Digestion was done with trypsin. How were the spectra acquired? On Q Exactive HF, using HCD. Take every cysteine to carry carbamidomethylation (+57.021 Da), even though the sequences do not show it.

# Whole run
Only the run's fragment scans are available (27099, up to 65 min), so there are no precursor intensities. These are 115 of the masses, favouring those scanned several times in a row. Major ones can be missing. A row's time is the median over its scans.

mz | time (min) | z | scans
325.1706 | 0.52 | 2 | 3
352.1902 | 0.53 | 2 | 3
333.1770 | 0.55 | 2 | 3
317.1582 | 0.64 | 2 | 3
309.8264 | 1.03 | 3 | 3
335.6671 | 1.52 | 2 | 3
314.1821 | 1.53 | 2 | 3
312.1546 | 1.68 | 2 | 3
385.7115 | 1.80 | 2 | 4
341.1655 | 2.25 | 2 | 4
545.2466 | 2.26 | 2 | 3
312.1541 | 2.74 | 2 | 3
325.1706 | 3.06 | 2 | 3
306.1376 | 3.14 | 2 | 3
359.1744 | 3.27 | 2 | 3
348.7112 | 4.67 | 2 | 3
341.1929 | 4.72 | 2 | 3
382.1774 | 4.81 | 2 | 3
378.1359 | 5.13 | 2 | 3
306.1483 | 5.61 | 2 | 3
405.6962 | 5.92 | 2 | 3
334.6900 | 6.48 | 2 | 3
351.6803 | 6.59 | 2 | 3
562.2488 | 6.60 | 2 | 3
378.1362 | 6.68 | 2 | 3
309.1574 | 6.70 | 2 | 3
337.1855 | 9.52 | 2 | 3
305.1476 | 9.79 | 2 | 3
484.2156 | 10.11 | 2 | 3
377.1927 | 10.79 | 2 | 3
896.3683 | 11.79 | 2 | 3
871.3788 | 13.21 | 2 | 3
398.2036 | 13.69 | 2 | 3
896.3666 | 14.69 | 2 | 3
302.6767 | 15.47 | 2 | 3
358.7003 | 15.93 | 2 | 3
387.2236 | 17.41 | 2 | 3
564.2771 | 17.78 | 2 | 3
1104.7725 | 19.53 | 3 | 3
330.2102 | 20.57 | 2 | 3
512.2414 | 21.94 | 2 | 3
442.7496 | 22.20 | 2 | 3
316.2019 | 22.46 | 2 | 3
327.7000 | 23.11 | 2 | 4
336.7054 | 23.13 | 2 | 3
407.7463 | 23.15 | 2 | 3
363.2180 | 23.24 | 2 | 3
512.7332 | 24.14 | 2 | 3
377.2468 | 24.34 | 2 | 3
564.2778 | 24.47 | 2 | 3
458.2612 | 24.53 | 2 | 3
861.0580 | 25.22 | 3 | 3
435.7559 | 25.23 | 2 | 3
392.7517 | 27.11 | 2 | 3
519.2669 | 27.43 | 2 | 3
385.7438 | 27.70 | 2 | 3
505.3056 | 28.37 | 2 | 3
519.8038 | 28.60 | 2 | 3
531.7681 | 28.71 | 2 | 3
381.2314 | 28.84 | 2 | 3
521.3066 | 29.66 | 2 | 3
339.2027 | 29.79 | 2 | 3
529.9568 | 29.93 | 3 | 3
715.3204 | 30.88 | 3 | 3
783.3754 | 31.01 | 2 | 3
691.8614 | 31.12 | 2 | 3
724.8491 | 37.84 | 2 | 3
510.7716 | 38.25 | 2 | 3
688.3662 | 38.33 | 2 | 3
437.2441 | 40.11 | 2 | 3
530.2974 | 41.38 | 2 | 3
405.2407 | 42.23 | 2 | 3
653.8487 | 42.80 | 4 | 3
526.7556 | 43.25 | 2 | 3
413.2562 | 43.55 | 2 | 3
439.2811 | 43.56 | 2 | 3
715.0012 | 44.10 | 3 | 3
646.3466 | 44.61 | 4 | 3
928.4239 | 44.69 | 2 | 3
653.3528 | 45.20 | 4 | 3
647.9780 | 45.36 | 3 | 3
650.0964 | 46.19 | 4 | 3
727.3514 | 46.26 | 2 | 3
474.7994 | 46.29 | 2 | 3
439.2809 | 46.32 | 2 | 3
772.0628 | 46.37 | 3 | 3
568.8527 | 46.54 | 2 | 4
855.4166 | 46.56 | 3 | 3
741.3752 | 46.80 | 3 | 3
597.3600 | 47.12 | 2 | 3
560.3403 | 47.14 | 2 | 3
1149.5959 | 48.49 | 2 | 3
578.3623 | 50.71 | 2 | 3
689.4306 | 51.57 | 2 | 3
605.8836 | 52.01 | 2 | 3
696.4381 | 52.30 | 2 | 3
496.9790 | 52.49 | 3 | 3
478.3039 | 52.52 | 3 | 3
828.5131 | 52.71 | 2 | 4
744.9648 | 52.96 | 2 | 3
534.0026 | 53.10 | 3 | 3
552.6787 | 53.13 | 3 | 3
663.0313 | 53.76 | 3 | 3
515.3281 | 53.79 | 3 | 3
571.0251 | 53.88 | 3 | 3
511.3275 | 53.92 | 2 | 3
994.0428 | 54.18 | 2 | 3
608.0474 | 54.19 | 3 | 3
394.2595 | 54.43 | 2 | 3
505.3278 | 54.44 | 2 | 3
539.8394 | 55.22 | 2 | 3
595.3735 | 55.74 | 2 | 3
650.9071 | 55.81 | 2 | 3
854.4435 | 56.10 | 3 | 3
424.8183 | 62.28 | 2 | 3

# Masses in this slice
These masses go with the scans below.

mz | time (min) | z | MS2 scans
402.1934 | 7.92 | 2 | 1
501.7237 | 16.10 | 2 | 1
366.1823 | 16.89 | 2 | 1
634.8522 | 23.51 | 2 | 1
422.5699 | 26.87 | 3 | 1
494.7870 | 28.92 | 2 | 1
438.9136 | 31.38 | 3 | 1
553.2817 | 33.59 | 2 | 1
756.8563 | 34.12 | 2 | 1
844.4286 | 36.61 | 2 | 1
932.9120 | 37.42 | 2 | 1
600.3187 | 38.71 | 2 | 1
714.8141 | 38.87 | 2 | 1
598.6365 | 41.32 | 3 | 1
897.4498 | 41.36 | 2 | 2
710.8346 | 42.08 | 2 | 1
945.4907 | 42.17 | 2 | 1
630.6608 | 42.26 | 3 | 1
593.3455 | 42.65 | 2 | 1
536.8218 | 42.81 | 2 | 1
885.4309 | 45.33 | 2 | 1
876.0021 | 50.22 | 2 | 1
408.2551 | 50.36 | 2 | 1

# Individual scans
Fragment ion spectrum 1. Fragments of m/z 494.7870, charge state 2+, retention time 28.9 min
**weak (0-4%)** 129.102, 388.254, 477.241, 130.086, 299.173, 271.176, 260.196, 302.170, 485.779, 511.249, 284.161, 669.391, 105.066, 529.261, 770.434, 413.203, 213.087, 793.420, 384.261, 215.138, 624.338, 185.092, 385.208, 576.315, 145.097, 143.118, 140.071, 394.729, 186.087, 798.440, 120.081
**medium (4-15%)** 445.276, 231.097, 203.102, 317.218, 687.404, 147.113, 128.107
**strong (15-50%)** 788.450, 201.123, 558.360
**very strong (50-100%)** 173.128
Candidates, best first:
1) SITEIGAGLK (very strong, 99%)
Fragment ions: y1 at 147.113, y2 at 260.196, y3 at 317.218, y4 at 388.254, y5 at 445.276, y6 at 558.360, y7 at 687.404, y8 at 788.450, y8++ at 394.729, b2 at 201.123, b3 at 302.170, y1-H2O at 129.102, y1-NH3 at 130.086, y7-H2O at 669.391, y8-H2O at 770.434, b3-H2O at 284.161, b4-H2O at 413.203, a2 at 173.128, precursor-H2O++ at 485.779, int. GAG at 186.087, int. TE-CO at 203.102, int. TE-H2O at 213.087, int. IT at 215.138, int. TE at 231.097, int. IGAG at 299.173

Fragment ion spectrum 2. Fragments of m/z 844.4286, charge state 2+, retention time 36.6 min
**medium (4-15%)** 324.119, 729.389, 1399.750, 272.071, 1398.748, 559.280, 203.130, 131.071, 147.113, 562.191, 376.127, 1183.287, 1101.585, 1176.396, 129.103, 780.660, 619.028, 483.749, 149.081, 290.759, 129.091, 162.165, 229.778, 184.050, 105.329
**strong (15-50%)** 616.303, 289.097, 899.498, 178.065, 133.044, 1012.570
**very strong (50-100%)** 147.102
Candidates, best first:
1) CQSGEIIGIIGPNGSGK selected as M+1 (very strong, 99%)
Fragment ions: y1 at 147.113, y6 at 559.280, y7 at 616.303, y8 at 729.389, y10 at 899.498, y11 at 1012.570, y15 at 1398.748, b2 at 289.097, b3 at 376.127, b5 at 562.191, y1-H2O at 129.103, b2-NH3 at 272.071, a1 at 133.044, y15 M+1 at 1399.750

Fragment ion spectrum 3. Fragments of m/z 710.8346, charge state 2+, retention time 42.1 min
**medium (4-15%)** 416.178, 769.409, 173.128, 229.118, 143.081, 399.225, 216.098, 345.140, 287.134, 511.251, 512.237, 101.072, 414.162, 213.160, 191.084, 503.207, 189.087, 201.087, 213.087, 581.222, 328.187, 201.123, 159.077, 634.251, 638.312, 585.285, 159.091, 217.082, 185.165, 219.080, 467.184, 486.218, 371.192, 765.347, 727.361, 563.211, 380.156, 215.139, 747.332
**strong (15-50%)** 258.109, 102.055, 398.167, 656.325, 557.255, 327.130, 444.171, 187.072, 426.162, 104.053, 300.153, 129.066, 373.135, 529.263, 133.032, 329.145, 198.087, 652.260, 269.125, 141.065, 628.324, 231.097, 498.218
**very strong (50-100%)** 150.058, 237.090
Candidates, best first:
1) AGEADLVIAGGTESM (very strong, 99%)
Fragment ions: y1 at 150.058, y2 at 237.090, y4 at 467.184, y6 at 581.222, y7 at 652.260, y8 at 765.347, b2 at 129.066, b3 at 258.109, b4 at 329.145, b5 at 444.171, b6 at 557.255, b7 at 656.325, b8 at 769.409, y2-H2O at 219.080, y6-H2O at 563.211, y7-H2O at 634.251, y8-H2O at 747.332, b5-H2O at 426.162, b7-H2O at 638.312, a2 at 101.072, a5 at 416.178, a6 at 529.263, int. GT-H2O at 141.065, int. GT at 159.077, int. LV-CO at 185.165, int. GE at 187.072, int. ES-CO at 189.087, int. GGT-H2O at 198.087, int. EA at 201.087, int. DL-CO at 201.123, int. TE-H2O at 213.087, int. LV at 213.160, int. GGT at 216.098, int. ES at 217.082, int. DL at 229.118, int. TE at 231.097, int. AGGT at 287.134, int. ADL at 300.153, int. DLV at 328.187, int. GGTE at 345.140, int. GEAD at 373.135, int. ADLV at 399.225, Imm-E at 102.055, Imm-M at 104.053

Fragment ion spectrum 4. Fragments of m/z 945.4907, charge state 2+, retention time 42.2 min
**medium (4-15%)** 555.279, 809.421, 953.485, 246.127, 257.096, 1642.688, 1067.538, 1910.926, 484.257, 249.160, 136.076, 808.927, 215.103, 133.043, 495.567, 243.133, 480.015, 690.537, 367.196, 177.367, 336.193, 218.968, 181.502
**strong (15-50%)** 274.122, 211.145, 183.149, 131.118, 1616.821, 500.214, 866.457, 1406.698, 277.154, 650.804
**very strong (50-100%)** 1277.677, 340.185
Candidates, best first:
1) ICPLEPLNSPTLSTGYK (very strong, 99%)
Fragment ions: y3 at 367.196, y5 at 555.279, y8 at 866.457, y9 at 953.485, y10 at 1067.538, y12 at 1277.677, y13 at 1406.698, y15 at 1616.821, y15++ at 808.927, b2 at 274.122, b4 at 484.257, a2 at 246.127, int. PL-CO at 183.149, int. PL at 211.145, int. LE at 243.133, int. PLE at 340.185, int. CPLE at 500.214, Imm-C(cam) at 133.043, Imm-Y at 136.076

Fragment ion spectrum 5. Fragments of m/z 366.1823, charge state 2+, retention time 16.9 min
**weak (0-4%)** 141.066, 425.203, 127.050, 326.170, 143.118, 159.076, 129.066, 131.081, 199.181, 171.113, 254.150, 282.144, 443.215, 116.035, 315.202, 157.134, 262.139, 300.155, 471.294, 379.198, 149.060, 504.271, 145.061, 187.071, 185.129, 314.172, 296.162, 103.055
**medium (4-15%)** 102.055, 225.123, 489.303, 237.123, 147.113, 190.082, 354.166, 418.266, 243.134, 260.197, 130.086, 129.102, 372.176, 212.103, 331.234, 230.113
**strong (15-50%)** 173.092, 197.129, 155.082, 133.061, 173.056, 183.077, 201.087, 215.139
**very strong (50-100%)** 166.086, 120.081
Candidates, best first:
1) ELEAVGN (strong, 95%)
Fragment ions: y1 at 133.061, y2 at 190.082, b2 at 243.134, b3 at 372.176, b4 at 443.215, y1-NH3 at 116.035, y2-NH3 at 173.056, b2-H2O at 225.123, b3-H2O at 354.166, b4-H2O at 425.203, a1 at 102.055, a2 at 215.139, int. EAV-H2O at 282.144, int. LEA-H2O at 296.162, int. EAV at 300.155, int. LEA at 314.172

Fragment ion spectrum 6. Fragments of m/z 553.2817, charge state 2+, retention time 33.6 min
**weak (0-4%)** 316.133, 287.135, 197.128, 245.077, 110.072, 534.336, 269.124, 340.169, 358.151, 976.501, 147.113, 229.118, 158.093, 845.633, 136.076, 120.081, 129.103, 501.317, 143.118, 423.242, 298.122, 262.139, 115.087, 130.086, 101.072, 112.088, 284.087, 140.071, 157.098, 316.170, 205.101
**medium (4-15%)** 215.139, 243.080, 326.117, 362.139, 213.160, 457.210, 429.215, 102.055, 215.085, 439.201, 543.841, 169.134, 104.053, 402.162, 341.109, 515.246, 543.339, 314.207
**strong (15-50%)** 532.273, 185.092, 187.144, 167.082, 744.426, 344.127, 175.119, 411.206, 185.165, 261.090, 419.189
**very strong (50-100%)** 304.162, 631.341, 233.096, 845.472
Candidates, best first:
1) EMTIVLDER (very strong, 99%)
Fragment ions: y1 at 175.119, y2 at 304.162, y3 at 419.189, y4 at 532.273, y5 at 631.341, y6 at 744.426, y7 at 845.472, y7++ at 423.242, b2 at 261.090, b3 at 362.139, y1-NH3 at 158.093, y2-NH3 at 287.135, y3-NH3 at 402.162, y4-NH3 at 515.246, b2-H2O at 243.080, b3-H2O at 344.127, b4-H2O at 457.210, a1 at 102.055, a2 at 233.096, int. IV-CO at 185.165, int. TI-CO at 187.144, int. TI-H2O at 197.128, int. IV at 213.160, int. TI at 215.139, int. LD at 229.118, int. DE at 245.077, int. TIV at 314.207, Imm-M at 104.053, Imm-R-NH3 at 112.088

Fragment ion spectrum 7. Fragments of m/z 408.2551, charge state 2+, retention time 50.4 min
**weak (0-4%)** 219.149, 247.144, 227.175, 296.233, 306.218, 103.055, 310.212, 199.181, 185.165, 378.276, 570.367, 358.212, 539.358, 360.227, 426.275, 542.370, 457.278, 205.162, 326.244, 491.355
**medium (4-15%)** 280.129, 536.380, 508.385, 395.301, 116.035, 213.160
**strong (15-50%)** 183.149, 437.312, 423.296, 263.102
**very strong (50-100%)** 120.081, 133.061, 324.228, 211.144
Candidates, best first:
1) LPIIVFN (strong, 95%)
Fragment ions: y1 at 133.061, y2 at 280.129, b2 at 211.144, b3 at 324.228, b4 at 437.312, b5 at 536.380, y1-NH3 at 116.035, y2-NH3 at 263.102, b3-H2O at 306.218, a2 at 183.149, a3 at 296.233, a5 at 508.385, int. IV-CO at 185.165, int. II-CO at 199.181, int. IV at 213.160, int. VF-CO at 219.149, int. II at 227.175, int. VF at 247.144, int. IIV at 326.244, int. IVF at 360.227, int. PIIV at 423.296, int. PIIVF at 570.367, Imm-F at 120.081

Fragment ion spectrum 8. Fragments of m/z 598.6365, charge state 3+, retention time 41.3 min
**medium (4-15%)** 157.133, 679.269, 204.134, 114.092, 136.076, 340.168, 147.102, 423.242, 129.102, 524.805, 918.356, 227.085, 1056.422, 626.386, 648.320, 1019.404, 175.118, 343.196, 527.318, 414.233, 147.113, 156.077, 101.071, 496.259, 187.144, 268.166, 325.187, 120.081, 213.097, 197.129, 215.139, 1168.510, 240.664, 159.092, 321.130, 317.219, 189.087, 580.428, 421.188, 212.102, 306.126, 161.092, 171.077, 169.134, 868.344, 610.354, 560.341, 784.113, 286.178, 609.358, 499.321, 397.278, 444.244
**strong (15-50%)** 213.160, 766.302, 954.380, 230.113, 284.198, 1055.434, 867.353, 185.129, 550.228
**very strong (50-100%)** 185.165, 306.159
Candidates, best first:
1) VIAITQLTSTSEEDMR (very strong, 99%)
Fragment ions: y1 at 175.118, y2 at 306.159, y3 at 421.188, y4 at 550.228, y5 at 679.269, y6 at 766.302, y7 at 867.353, y8 at 954.380, y9 at 1055.434, y10 at 1168.510, b2 at 213.160, b3 at 284.198, b4 at 397.278, b6 at 626.386, b6-NH3 at 609.358, a2 at 185.165, int. IA-CO at 157.133, int. TS-CO at 161.092, int. TS-H2O at 171.077, int. IA at 185.129, int. IT-CO at 187.144, int. TS at 189.087, int. IT-H2O at 197.129, int. TQ-H2O at 212.102, int. IT at 215.139, int. TQ at 230.113, int. AIT-H2O at 268.166, int. AIT at 286.178, int. ITQ-H2O at 325.187, int. ITQ at 343.196, int. AITQ at 414.233, int. TQLT at 444.244, Imm-Q at 101.071

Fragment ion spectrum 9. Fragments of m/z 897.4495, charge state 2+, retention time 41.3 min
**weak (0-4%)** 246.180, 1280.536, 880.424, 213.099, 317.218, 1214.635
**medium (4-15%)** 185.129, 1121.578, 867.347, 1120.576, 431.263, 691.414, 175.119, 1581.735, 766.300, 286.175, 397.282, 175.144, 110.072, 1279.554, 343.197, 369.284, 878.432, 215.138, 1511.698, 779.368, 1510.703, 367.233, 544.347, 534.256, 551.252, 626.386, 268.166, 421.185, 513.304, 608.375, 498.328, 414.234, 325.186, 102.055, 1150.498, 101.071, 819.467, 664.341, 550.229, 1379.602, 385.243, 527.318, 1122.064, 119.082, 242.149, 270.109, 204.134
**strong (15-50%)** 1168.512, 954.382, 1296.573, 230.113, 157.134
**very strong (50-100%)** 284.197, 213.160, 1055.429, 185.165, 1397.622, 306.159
The same neutral mass as scan 8, in a different charge state and at about the same time. The peaks in common include scan 8's y2, y3, y4, y6, y7, y8, y9 and y10.
Candidates, best first:
1) VIAITQLTSTSEEDMR (very strong, 99%)
Fragment ions: y1 at 175.119, y2 at 306.159, y3 at 421.185, y4 at 550.229, y6 at 766.300, y7 at 867.347, y8 at 954.382, y9 at 1055.429, y10 at 1168.512, y11 at 1296.573, y12 at 1397.622, y13 at 1510.703, y14 at 1581.735, b2 at 213.160, b3 at 284.197, b4 at 397.282, b5 at 498.328, b6 at 626.386, y10-H2O at 1150.498, y11-NH3 at 1279.554, y12-H2O at 1379.602, b6-H2O at 608.375, a2 at 185.165, a4 at 369.284, int. IA-CO at 157.134, int. IA at 185.129, int. IT at 215.138, int. TQ at 230.113, int. QL at 242.149, int. AIT-H2O at 268.166, int. AIT at 286.175, int. ITQ-H2O at 325.186, int. ITQ at 343.197, int. AITQ at 414.234, Imm-Q at 101.071, Imm-E at 102.055, y13 M+1 at 1511.698

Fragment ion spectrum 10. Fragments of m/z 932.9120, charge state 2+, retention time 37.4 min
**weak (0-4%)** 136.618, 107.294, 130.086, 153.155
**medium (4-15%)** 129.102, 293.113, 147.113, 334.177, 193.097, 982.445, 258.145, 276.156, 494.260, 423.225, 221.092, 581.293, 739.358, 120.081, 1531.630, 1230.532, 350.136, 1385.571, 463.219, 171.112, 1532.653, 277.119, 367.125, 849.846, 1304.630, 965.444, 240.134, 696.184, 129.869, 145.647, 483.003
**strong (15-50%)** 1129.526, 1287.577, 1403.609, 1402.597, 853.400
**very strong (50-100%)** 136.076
Candidates, best first:
1) LGYEDGTFENGTSAFEK (very strong, 99%)
Fragment ions: y1 at 147.113, y2 at 276.156, y3 at 423.225, y4 at 494.260, y5 at 581.293, y7 at 739.358, y8 at 853.400, y9 at 982.445, y10 at 1129.526, y12 at 1287.577, y13 at 1402.597, y14 at 1531.630, b2 at 171.112, b3 at 334.177, b4 at 463.219, y1-H2O at 129.102, y1-NH3 at 130.086, y2-H2O at 258.145, y13-NH3 at 1385.571, int. GY-CO at 193.097, int. GY at 221.092, int. FE at 277.119, int. YE at 293.113, int. GYE at 350.136, Imm-F at 120.081, Imm-Y at 136.076, y13 M+1 at 1403.609

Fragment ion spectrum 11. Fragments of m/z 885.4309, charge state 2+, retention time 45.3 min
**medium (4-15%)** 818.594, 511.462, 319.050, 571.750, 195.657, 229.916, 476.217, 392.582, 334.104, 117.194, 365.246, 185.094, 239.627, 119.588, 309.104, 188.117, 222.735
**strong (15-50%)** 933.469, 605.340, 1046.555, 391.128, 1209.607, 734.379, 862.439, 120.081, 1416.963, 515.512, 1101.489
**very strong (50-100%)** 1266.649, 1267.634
Candidates, best first:
1) ADM[Oxidation]GIGYLAQEPSVFR (very strong, 99%)
Fragment ions: y5 at 605.340, y6 at 734.379, y7 at 862.439, y8 at 933.469, y9 at 1046.555, y10 at 1209.607, y11 at 1266.649, b3 at 334.104, b4 at 391.128, Imm-F at 120.081

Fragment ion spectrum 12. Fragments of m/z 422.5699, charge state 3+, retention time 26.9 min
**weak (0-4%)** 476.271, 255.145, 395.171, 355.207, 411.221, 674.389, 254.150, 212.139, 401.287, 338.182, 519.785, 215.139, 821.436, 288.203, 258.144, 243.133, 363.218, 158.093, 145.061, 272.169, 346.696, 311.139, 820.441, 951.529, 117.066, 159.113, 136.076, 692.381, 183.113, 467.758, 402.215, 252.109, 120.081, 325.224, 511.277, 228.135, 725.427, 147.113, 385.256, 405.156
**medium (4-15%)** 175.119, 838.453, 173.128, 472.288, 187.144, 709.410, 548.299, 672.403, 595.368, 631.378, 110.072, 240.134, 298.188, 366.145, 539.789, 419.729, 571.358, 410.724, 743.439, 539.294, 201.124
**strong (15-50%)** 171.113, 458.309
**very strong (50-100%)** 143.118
Candidates, best first:
1) GIGSIENHGLIR (very strong, 99%)
Fragment ions: y1 at 175.119, y2 at 288.203, y3 at 401.287, y4 at 458.309, y5 at 595.368, y5++ at 298.188, y6 at 709.410, y6++ at 355.207, y7 at 838.453, y7++ at 419.729, y8 at 951.529, y8++ at 476.271, y9++ at 519.785, y10++ at 548.299, b2 at 171.113, b3 at 228.135, y1-NH3 at 158.093, y6-NH3 at 692.381, y6-NH3++ at 346.696, y7-H2O at 820.441, y7-H2O++ at 410.724, y7-NH3++ at 411.221, y8-NH3++ at 467.758, y9-NH3++ at 511.277, y10-H2O++ at 539.294, y10-NH3++ at 539.789, a2 at 143.118, int. GS-CO at 117.066, int. GS at 145.061, int. SI-CO at 173.128, int. SI-H2O at 183.113, int. SI at 201.124, int. IE-CO at 215.139, int. IGS-H2O at 240.134, int. IE at 243.133, int. NH at 252.109, int. IGS at 258.144, Imm-H at 110.072
Probable co-eluting peptide: VATVSLPR, 2+, precursor 421.76. Ions: y3 at 385.256, y4 at 472.288, y5 at 571.358, y6 at 672.403, y7 at 743.439

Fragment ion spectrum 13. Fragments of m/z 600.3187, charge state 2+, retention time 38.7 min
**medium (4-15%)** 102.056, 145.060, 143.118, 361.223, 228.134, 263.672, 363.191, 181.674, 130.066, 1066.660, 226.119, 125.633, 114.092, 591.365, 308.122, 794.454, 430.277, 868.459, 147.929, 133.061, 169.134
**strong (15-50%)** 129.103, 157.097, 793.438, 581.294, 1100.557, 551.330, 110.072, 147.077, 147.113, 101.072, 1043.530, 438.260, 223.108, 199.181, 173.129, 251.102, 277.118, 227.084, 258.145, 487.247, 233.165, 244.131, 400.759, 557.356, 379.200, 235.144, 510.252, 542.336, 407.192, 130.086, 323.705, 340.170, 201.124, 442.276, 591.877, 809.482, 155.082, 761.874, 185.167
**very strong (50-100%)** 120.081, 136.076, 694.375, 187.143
Candidates, best first:
1) VGSYVLAFSEK (very strong, 99%)
Fragment ions: y1 at 147.113, y3 at 363.191, y4 at 510.252, y5 at 581.294, y6 at 694.375, y7 at 793.438, y9 at 1043.530, y10 at 1100.557, b2 at 157.097, b3 at 244.131, b4 at 407.192, y1-NH3 at 130.086, y2-H2O at 258.145, b3-H2O at 226.119, a2 at 129.103, int. GS at 145.060, int. SY-CO at 223.108, int. SY at 251.102, int. GSY at 308.122, Imm-E at 102.056, Imm-F at 120.081, Imm-Y at 136.076

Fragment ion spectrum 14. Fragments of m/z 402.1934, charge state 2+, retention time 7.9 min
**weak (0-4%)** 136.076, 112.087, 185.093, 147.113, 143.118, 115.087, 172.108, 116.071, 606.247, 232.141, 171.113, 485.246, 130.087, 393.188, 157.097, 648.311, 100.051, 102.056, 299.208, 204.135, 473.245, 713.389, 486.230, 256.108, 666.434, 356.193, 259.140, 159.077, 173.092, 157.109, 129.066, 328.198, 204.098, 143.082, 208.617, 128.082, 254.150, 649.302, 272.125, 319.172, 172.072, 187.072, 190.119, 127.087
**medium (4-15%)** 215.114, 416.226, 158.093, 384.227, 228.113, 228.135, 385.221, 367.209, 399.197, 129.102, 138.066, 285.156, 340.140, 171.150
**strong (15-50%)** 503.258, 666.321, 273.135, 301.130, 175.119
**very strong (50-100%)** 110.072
Candidates, best first:
1) HYSPSGR (very strong, 99%)
Fragment ions: y1 at 175.119, y2 at 232.141, y3 at 319.172, y4 at 416.226, y4++ at 208.617, y5 at 503.258, y6 at 666.321, b2 at 301.130, y1-H2O at 157.109, y1-NH3 at 158.093, y2-NH3 at 215.114, y4-NH3 at 399.197, y5-H2O at 485.246, y5-NH3 at 486.230, y6-H2O at 648.311, a2 at 273.135, precursor-H2O++ at 393.188, int. SP-CO at 157.097, int. SP at 185.093, int. SPS at 272.125, Imm-H at 110.072, Imm-R-NH3 at 112.087, Imm-Y at 136.076

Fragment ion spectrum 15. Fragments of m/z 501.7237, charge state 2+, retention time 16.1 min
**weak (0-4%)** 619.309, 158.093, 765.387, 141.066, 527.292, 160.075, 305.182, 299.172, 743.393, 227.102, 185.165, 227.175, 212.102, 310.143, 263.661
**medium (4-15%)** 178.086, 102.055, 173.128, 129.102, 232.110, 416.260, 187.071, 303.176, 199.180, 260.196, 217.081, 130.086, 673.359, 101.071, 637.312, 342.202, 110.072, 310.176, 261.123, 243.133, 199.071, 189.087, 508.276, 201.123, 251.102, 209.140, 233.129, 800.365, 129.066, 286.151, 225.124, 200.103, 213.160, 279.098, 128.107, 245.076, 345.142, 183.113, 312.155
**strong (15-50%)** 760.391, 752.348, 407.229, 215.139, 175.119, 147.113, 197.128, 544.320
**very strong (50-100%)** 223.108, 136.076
Candidates, best first:
1) SYDETPYK (very strong, 99%)
Fragment ions: y1 at 147.113, y2 at 310.176, y3 at 407.229, y4 at 508.276, y6 at 752.348, b2 at 251.102, y1-H2O at 129.102, y1-NH3 at 130.086, y5-H2O at 619.309, a2 at 223.108, Imm-E at 102.055, Imm-Y at 136.076
Probable co-eluting peptide: ELSEQIQR, 2+, precursor 501.76. Ions: y1 at 175.119, b2 at 243.133, y2 at 303.176, y3 at 416.260, y4 at 544.320, y5 at 673.359, y6 at 760.391

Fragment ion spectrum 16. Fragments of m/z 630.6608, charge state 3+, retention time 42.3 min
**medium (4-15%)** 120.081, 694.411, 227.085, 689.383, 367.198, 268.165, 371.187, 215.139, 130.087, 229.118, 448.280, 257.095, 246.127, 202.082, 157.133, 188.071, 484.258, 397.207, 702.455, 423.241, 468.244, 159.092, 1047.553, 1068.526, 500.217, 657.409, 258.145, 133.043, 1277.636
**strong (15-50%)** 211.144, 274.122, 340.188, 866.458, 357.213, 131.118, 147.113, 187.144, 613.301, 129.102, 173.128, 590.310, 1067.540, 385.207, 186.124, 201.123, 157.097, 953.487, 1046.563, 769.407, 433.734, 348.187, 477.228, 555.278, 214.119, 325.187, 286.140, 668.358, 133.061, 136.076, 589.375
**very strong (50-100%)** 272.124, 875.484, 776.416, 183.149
The same neutral mass as scan 4, at another charge and at about the same time. Recurring here: scan 4's b2, b4, y3, y5, y8, y9 and y10.
Candidates, best first:
1) ICPLEPLNSPTLSTGYK (very strong, 99%)
Fragment ions: y1 at 147.113, y3 at 367.198, y4 at 468.244, y5 at 555.278, y6 at 668.358, y7 at 769.407, y7++ at 385.207, y8 at 866.458, y8++ at 433.734, y9 at 953.487, y10 at 1067.540, b2 at 274.122, b4 at 484.258, b5 at 613.301, y1-H2O at 129.102, y1-NH3 at 130.087, a2 at 246.127, int. SPT at 286.140, int. PLN at 325.187, int. PLE at 340.188, int. CPLE at 500.217, Imm-C(cam) at 133.043, Imm-Y at 136.076
Probable co-eluting peptide: VGDIVSVIENSK, 2+, precursor 630.34. Ions: b2 at 157.097, b3 at 272.124, y3 at 348.187, y4 at 477.228, y5 at 590.310, y6 at 689.383, y7 at 776.416, y8 at 875.484

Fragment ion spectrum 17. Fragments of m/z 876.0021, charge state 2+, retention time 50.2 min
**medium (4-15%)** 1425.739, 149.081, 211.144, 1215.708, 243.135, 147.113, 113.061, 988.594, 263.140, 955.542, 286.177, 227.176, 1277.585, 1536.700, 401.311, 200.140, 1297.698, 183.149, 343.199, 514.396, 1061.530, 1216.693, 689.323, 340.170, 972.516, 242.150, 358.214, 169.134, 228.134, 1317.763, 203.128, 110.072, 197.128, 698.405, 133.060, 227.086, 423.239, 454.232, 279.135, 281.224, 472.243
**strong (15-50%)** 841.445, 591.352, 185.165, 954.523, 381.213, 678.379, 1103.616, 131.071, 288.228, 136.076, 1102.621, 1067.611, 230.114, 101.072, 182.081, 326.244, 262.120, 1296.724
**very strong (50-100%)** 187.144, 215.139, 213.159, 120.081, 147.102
Candidates, best first:
1) VLLETQLIYSPIFSK (very strong, 99%)
Fragment ions: y1 at 147.113, y3 at 381.213, y5 at 591.352, y6 at 678.379, y7 at 841.445, y8 at 954.523, y9 at 1067.611, y11 at 1296.724, b2 at 213.159, b3 at 326.244, a2 at 185.165, int. TQL at 343.199, int. PIF at 358.214, int. LETQ at 472.243, Imm-Q at 101.072, Imm-F at 120.081, Imm-Y at 136.076

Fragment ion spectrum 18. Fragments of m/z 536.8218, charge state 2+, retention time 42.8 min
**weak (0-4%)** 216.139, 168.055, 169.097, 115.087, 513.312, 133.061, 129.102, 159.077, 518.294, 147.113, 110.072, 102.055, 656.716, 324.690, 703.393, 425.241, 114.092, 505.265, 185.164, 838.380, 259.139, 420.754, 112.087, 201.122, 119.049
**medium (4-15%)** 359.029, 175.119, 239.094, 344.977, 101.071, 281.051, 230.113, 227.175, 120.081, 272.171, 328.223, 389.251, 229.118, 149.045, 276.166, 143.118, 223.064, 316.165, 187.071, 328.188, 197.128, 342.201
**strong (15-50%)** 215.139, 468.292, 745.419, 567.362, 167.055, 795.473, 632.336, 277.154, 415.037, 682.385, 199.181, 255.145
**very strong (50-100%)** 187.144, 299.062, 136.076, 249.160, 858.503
Candidates, best first:
1) TLLLNELTR (very strong, 99%)
Fragment ions: y1 at 175.119, y2 at 276.166, y3 at 389.251, y4 at 518.294, y5 at 632.336, y6 at 745.419, y7 at 858.503, b2 at 215.139, b3 at 328.223, y2-NH3 at 259.139, y7-H2O++ at 420.754, b2-H2O at 197.128, a2 at 187.144, Imm-E at 102.055, Imm-R-NH3 at 112.087

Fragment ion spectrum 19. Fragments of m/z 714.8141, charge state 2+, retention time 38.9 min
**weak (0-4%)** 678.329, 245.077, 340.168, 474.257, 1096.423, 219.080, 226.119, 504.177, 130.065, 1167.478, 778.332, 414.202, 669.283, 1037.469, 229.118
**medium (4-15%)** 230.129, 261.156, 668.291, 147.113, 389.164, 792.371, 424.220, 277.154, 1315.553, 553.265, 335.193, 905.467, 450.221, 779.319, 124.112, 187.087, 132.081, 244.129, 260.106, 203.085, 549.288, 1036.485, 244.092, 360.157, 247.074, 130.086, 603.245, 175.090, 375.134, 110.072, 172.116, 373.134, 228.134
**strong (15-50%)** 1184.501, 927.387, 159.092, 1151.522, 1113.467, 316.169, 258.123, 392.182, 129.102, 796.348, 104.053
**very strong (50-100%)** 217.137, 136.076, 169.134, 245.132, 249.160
Candidates, best first:
1) IMAWMQDEYNK (strong, 90%)
Fragment ions: y1 at 147.113, y2 at 261.156, y3 at 424.220, y4 at 553.265, y5 at 668.291, y6 at 796.348, y7 at 927.387, y8 at 1113.467, y9 at 1184.501, y10 at 1315.553, b2 at 245.132, b3 at 316.169, y1-H2O at 129.102, y1-NH3 at 130.086, y2-NH3 at 244.129, y6-H2O at 778.332, y6-NH3 at 779.319, y9-NH3 at 1167.478, a2 at 217.137, int. MA-CO at 175.090, int. MA at 203.085, int. AW-CO at 230.129, int. QD at 244.092, int. DE at 245.077, int. AW at 258.123, int. MQ at 260.106, int. QDE at 373.134, int. MQD at 375.134, int. MAW at 389.164, int. MQDE at 504.177, Imm-M at 104.053, Imm-Y at 136.076, Imm-W at 159.092

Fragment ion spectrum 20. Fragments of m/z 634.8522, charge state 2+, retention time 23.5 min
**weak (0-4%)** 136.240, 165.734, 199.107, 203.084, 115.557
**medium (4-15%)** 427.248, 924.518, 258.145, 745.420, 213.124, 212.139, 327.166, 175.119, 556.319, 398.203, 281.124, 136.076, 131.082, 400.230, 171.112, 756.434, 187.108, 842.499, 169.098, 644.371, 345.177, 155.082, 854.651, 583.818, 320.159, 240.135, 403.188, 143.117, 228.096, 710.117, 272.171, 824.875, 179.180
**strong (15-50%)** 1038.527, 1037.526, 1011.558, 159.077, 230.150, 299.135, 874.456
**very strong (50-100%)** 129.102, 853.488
Candidates, best first:
1) SAVSAPTVGVGAPR (very strong, 99%)
Fragment ions: y1 at 175.119, y2 at 272.171, y4 at 400.230, y6 at 556.319, y8 at 756.434, y9 at 853.488, y9++ at 427.248, y10 at 924.518, y11 at 1011.558, b2 at 159.077, b3 at 258.145, b4 at 345.177, b3-H2O at 240.135, b4-H2O at 327.166, b5-H2O at 398.203, a2 at 131.082, a3 at 230.150, int. AV-CO at 143.117, int. AP at 169.098, int. AV at 171.112, int. VS at 187.108, int. PT at 199.107

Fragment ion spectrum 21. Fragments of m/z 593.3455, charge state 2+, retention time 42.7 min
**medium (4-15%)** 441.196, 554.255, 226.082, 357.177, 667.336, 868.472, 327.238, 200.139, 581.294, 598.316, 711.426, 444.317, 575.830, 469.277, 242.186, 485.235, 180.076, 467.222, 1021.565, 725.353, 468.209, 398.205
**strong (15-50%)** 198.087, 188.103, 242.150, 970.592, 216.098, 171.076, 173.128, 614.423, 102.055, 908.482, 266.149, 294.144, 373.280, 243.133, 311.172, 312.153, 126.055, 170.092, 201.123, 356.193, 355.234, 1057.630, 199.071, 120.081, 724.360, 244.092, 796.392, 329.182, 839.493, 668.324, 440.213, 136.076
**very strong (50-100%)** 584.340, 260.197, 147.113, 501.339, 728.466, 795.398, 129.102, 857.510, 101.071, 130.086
Candidates, best first:
1) QSLENIGAILK (very strong, 99%)
Fragment ions: y1 at 147.113, y2 at 260.197, y3 at 373.280, y4 at 444.317, y5 at 501.339, y6 at 614.423, y7 at 728.466, y8 at 857.510, y9 at 970.592, y10 at 1057.630, b2 at 216.098, b3 at 329.182, y1-H2O at 129.102, y1-NH3 at 130.086, y2-H2O at 242.186, y8-H2O at 839.493, b2-H2O at 198.087, b2-NH3 at 199.071, b3-H2O at 311.172, b3-NH3 at 312.153, b4-H2O at 440.213, b4-NH3 at 441.196, b5-H2O at 554.255, b6-H2O at 667.336, b6-NH3 at 668.324, b7-H2O at 724.360, b7-NH3 at 725.353, b8-H2O at 795.398, b9-H2O at 908.482, b10-H2O at 1021.565, a1 at 101.071, a2 at 188.103, precursor-H2O++ at 584.340, int. SL-CO at 173.128, int. SL at 201.123, int. EN-H2O at 226.082, int. IGA at 242.150, int. LE at 243.133, int. EN at 244.092, int. IGAI at 355.234, int. NIGA at 356.193, int. LEN at 357.177, Imm-E at 102.055

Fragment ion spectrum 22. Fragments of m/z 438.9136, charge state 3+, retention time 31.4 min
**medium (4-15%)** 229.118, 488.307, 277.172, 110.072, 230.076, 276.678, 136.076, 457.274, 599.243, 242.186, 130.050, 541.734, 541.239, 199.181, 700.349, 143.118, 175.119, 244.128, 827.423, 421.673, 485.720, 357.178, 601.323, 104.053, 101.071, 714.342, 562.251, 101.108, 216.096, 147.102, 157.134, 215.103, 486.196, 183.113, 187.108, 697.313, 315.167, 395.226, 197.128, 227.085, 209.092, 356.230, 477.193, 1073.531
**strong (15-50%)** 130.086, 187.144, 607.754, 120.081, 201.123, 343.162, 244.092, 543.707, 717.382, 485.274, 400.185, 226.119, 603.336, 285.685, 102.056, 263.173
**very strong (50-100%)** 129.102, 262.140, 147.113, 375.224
Candidates, best first:
1) IKNELNDLIDK (very strong, 99%)
Fragment ions: y1 at 147.113, y2 at 262.140, y3 at 375.224, y4 at 488.307, y5 at 603.336, y6 at 717.382, y10++ at 601.323, b2 at 242.186, b3 at 356.230, b4 at 485.274, b7 at 827.423, y1-H2O at 129.102, y1-NH3 at 130.086, y2-H2O at 244.128, y6-NH3 at 700.349, a4 at 457.274, int. LND at 343.162, int. NEL at 357.178, Imm-K at 101.108, Imm-E at 102.056

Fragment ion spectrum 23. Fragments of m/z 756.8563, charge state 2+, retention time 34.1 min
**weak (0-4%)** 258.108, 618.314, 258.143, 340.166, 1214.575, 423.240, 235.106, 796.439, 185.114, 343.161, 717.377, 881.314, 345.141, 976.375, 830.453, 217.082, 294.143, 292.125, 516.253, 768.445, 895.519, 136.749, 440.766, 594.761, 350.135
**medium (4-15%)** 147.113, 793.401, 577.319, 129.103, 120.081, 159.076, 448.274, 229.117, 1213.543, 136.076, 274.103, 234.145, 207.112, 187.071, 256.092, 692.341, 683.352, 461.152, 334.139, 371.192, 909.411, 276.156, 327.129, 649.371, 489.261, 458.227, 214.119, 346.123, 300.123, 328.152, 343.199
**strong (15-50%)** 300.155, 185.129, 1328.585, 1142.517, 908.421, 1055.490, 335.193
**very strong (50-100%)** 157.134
Candidates, best first:
1) AIDASFDTDEITSK (very strong, 99%)
Fragment ions: y1 at 147.113, y2 at 234.145, y3 at 335.193, y4 at 448.274, y5 at 577.319, y6 at 692.341, y7 at 793.401, y8 at 908.421, y9 at 1055.490, y10 at 1142.517, y12 at 1328.585, b2 at 185.129, b3 at 300.155, b4 at 371.192, b5 at 458.227, y1-H2O at 129.103, a2 at 157.134, a4 at 343.199, int. AS at 159.076, int. DA at 187.071, int. SF-CO at 207.112, int. DT at 217.082, int. ID at 229.117, int. SF at 235.106, int. DAS-H2O at 256.092, int. DAS at 274.103, int. TDE at 346.123, int. SFD at 350.135, int. DTDE at 461.152, Imm-F at 120.081

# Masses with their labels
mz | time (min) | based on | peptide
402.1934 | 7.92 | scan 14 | HYSPSGR
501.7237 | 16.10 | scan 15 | SYDETPYK
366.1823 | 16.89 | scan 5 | ELEAVGN
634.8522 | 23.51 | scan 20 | SAVSAPTVGVGAPR
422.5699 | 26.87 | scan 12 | GIGSIENHGLIR
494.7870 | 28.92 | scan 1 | SITEIGAGLK
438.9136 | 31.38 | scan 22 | IKNELNDLIDK
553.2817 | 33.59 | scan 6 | EMTIVLDER
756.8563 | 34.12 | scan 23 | AIDASFDTDEITSK
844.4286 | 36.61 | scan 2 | CQSGEIIGIIGPNGSGK selected as M+1
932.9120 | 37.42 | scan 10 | LGYEDGTFENGTSAFEK
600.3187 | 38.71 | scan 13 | VGSYVLAFSEK
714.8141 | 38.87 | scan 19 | IMAWMQDEYNK
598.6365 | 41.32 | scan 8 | VIAITQLTSTSEEDMR
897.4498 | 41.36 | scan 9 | VIAITQLTSTSEEDMR
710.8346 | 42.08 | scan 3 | AGEADLVIAGGTESM
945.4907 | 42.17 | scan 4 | ICPLEPLNSPTLSTGYK
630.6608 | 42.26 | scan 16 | ICPLEPLNSPTLSTGYK
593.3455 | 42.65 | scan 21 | QSLENIGAILK
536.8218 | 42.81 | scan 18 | TLLLNELTR
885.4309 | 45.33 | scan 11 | ADM[Oxidation]GIGYLAQEPSVFR
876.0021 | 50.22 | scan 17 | VLLETQLIYSPIFSK
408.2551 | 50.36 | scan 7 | LPIIVFN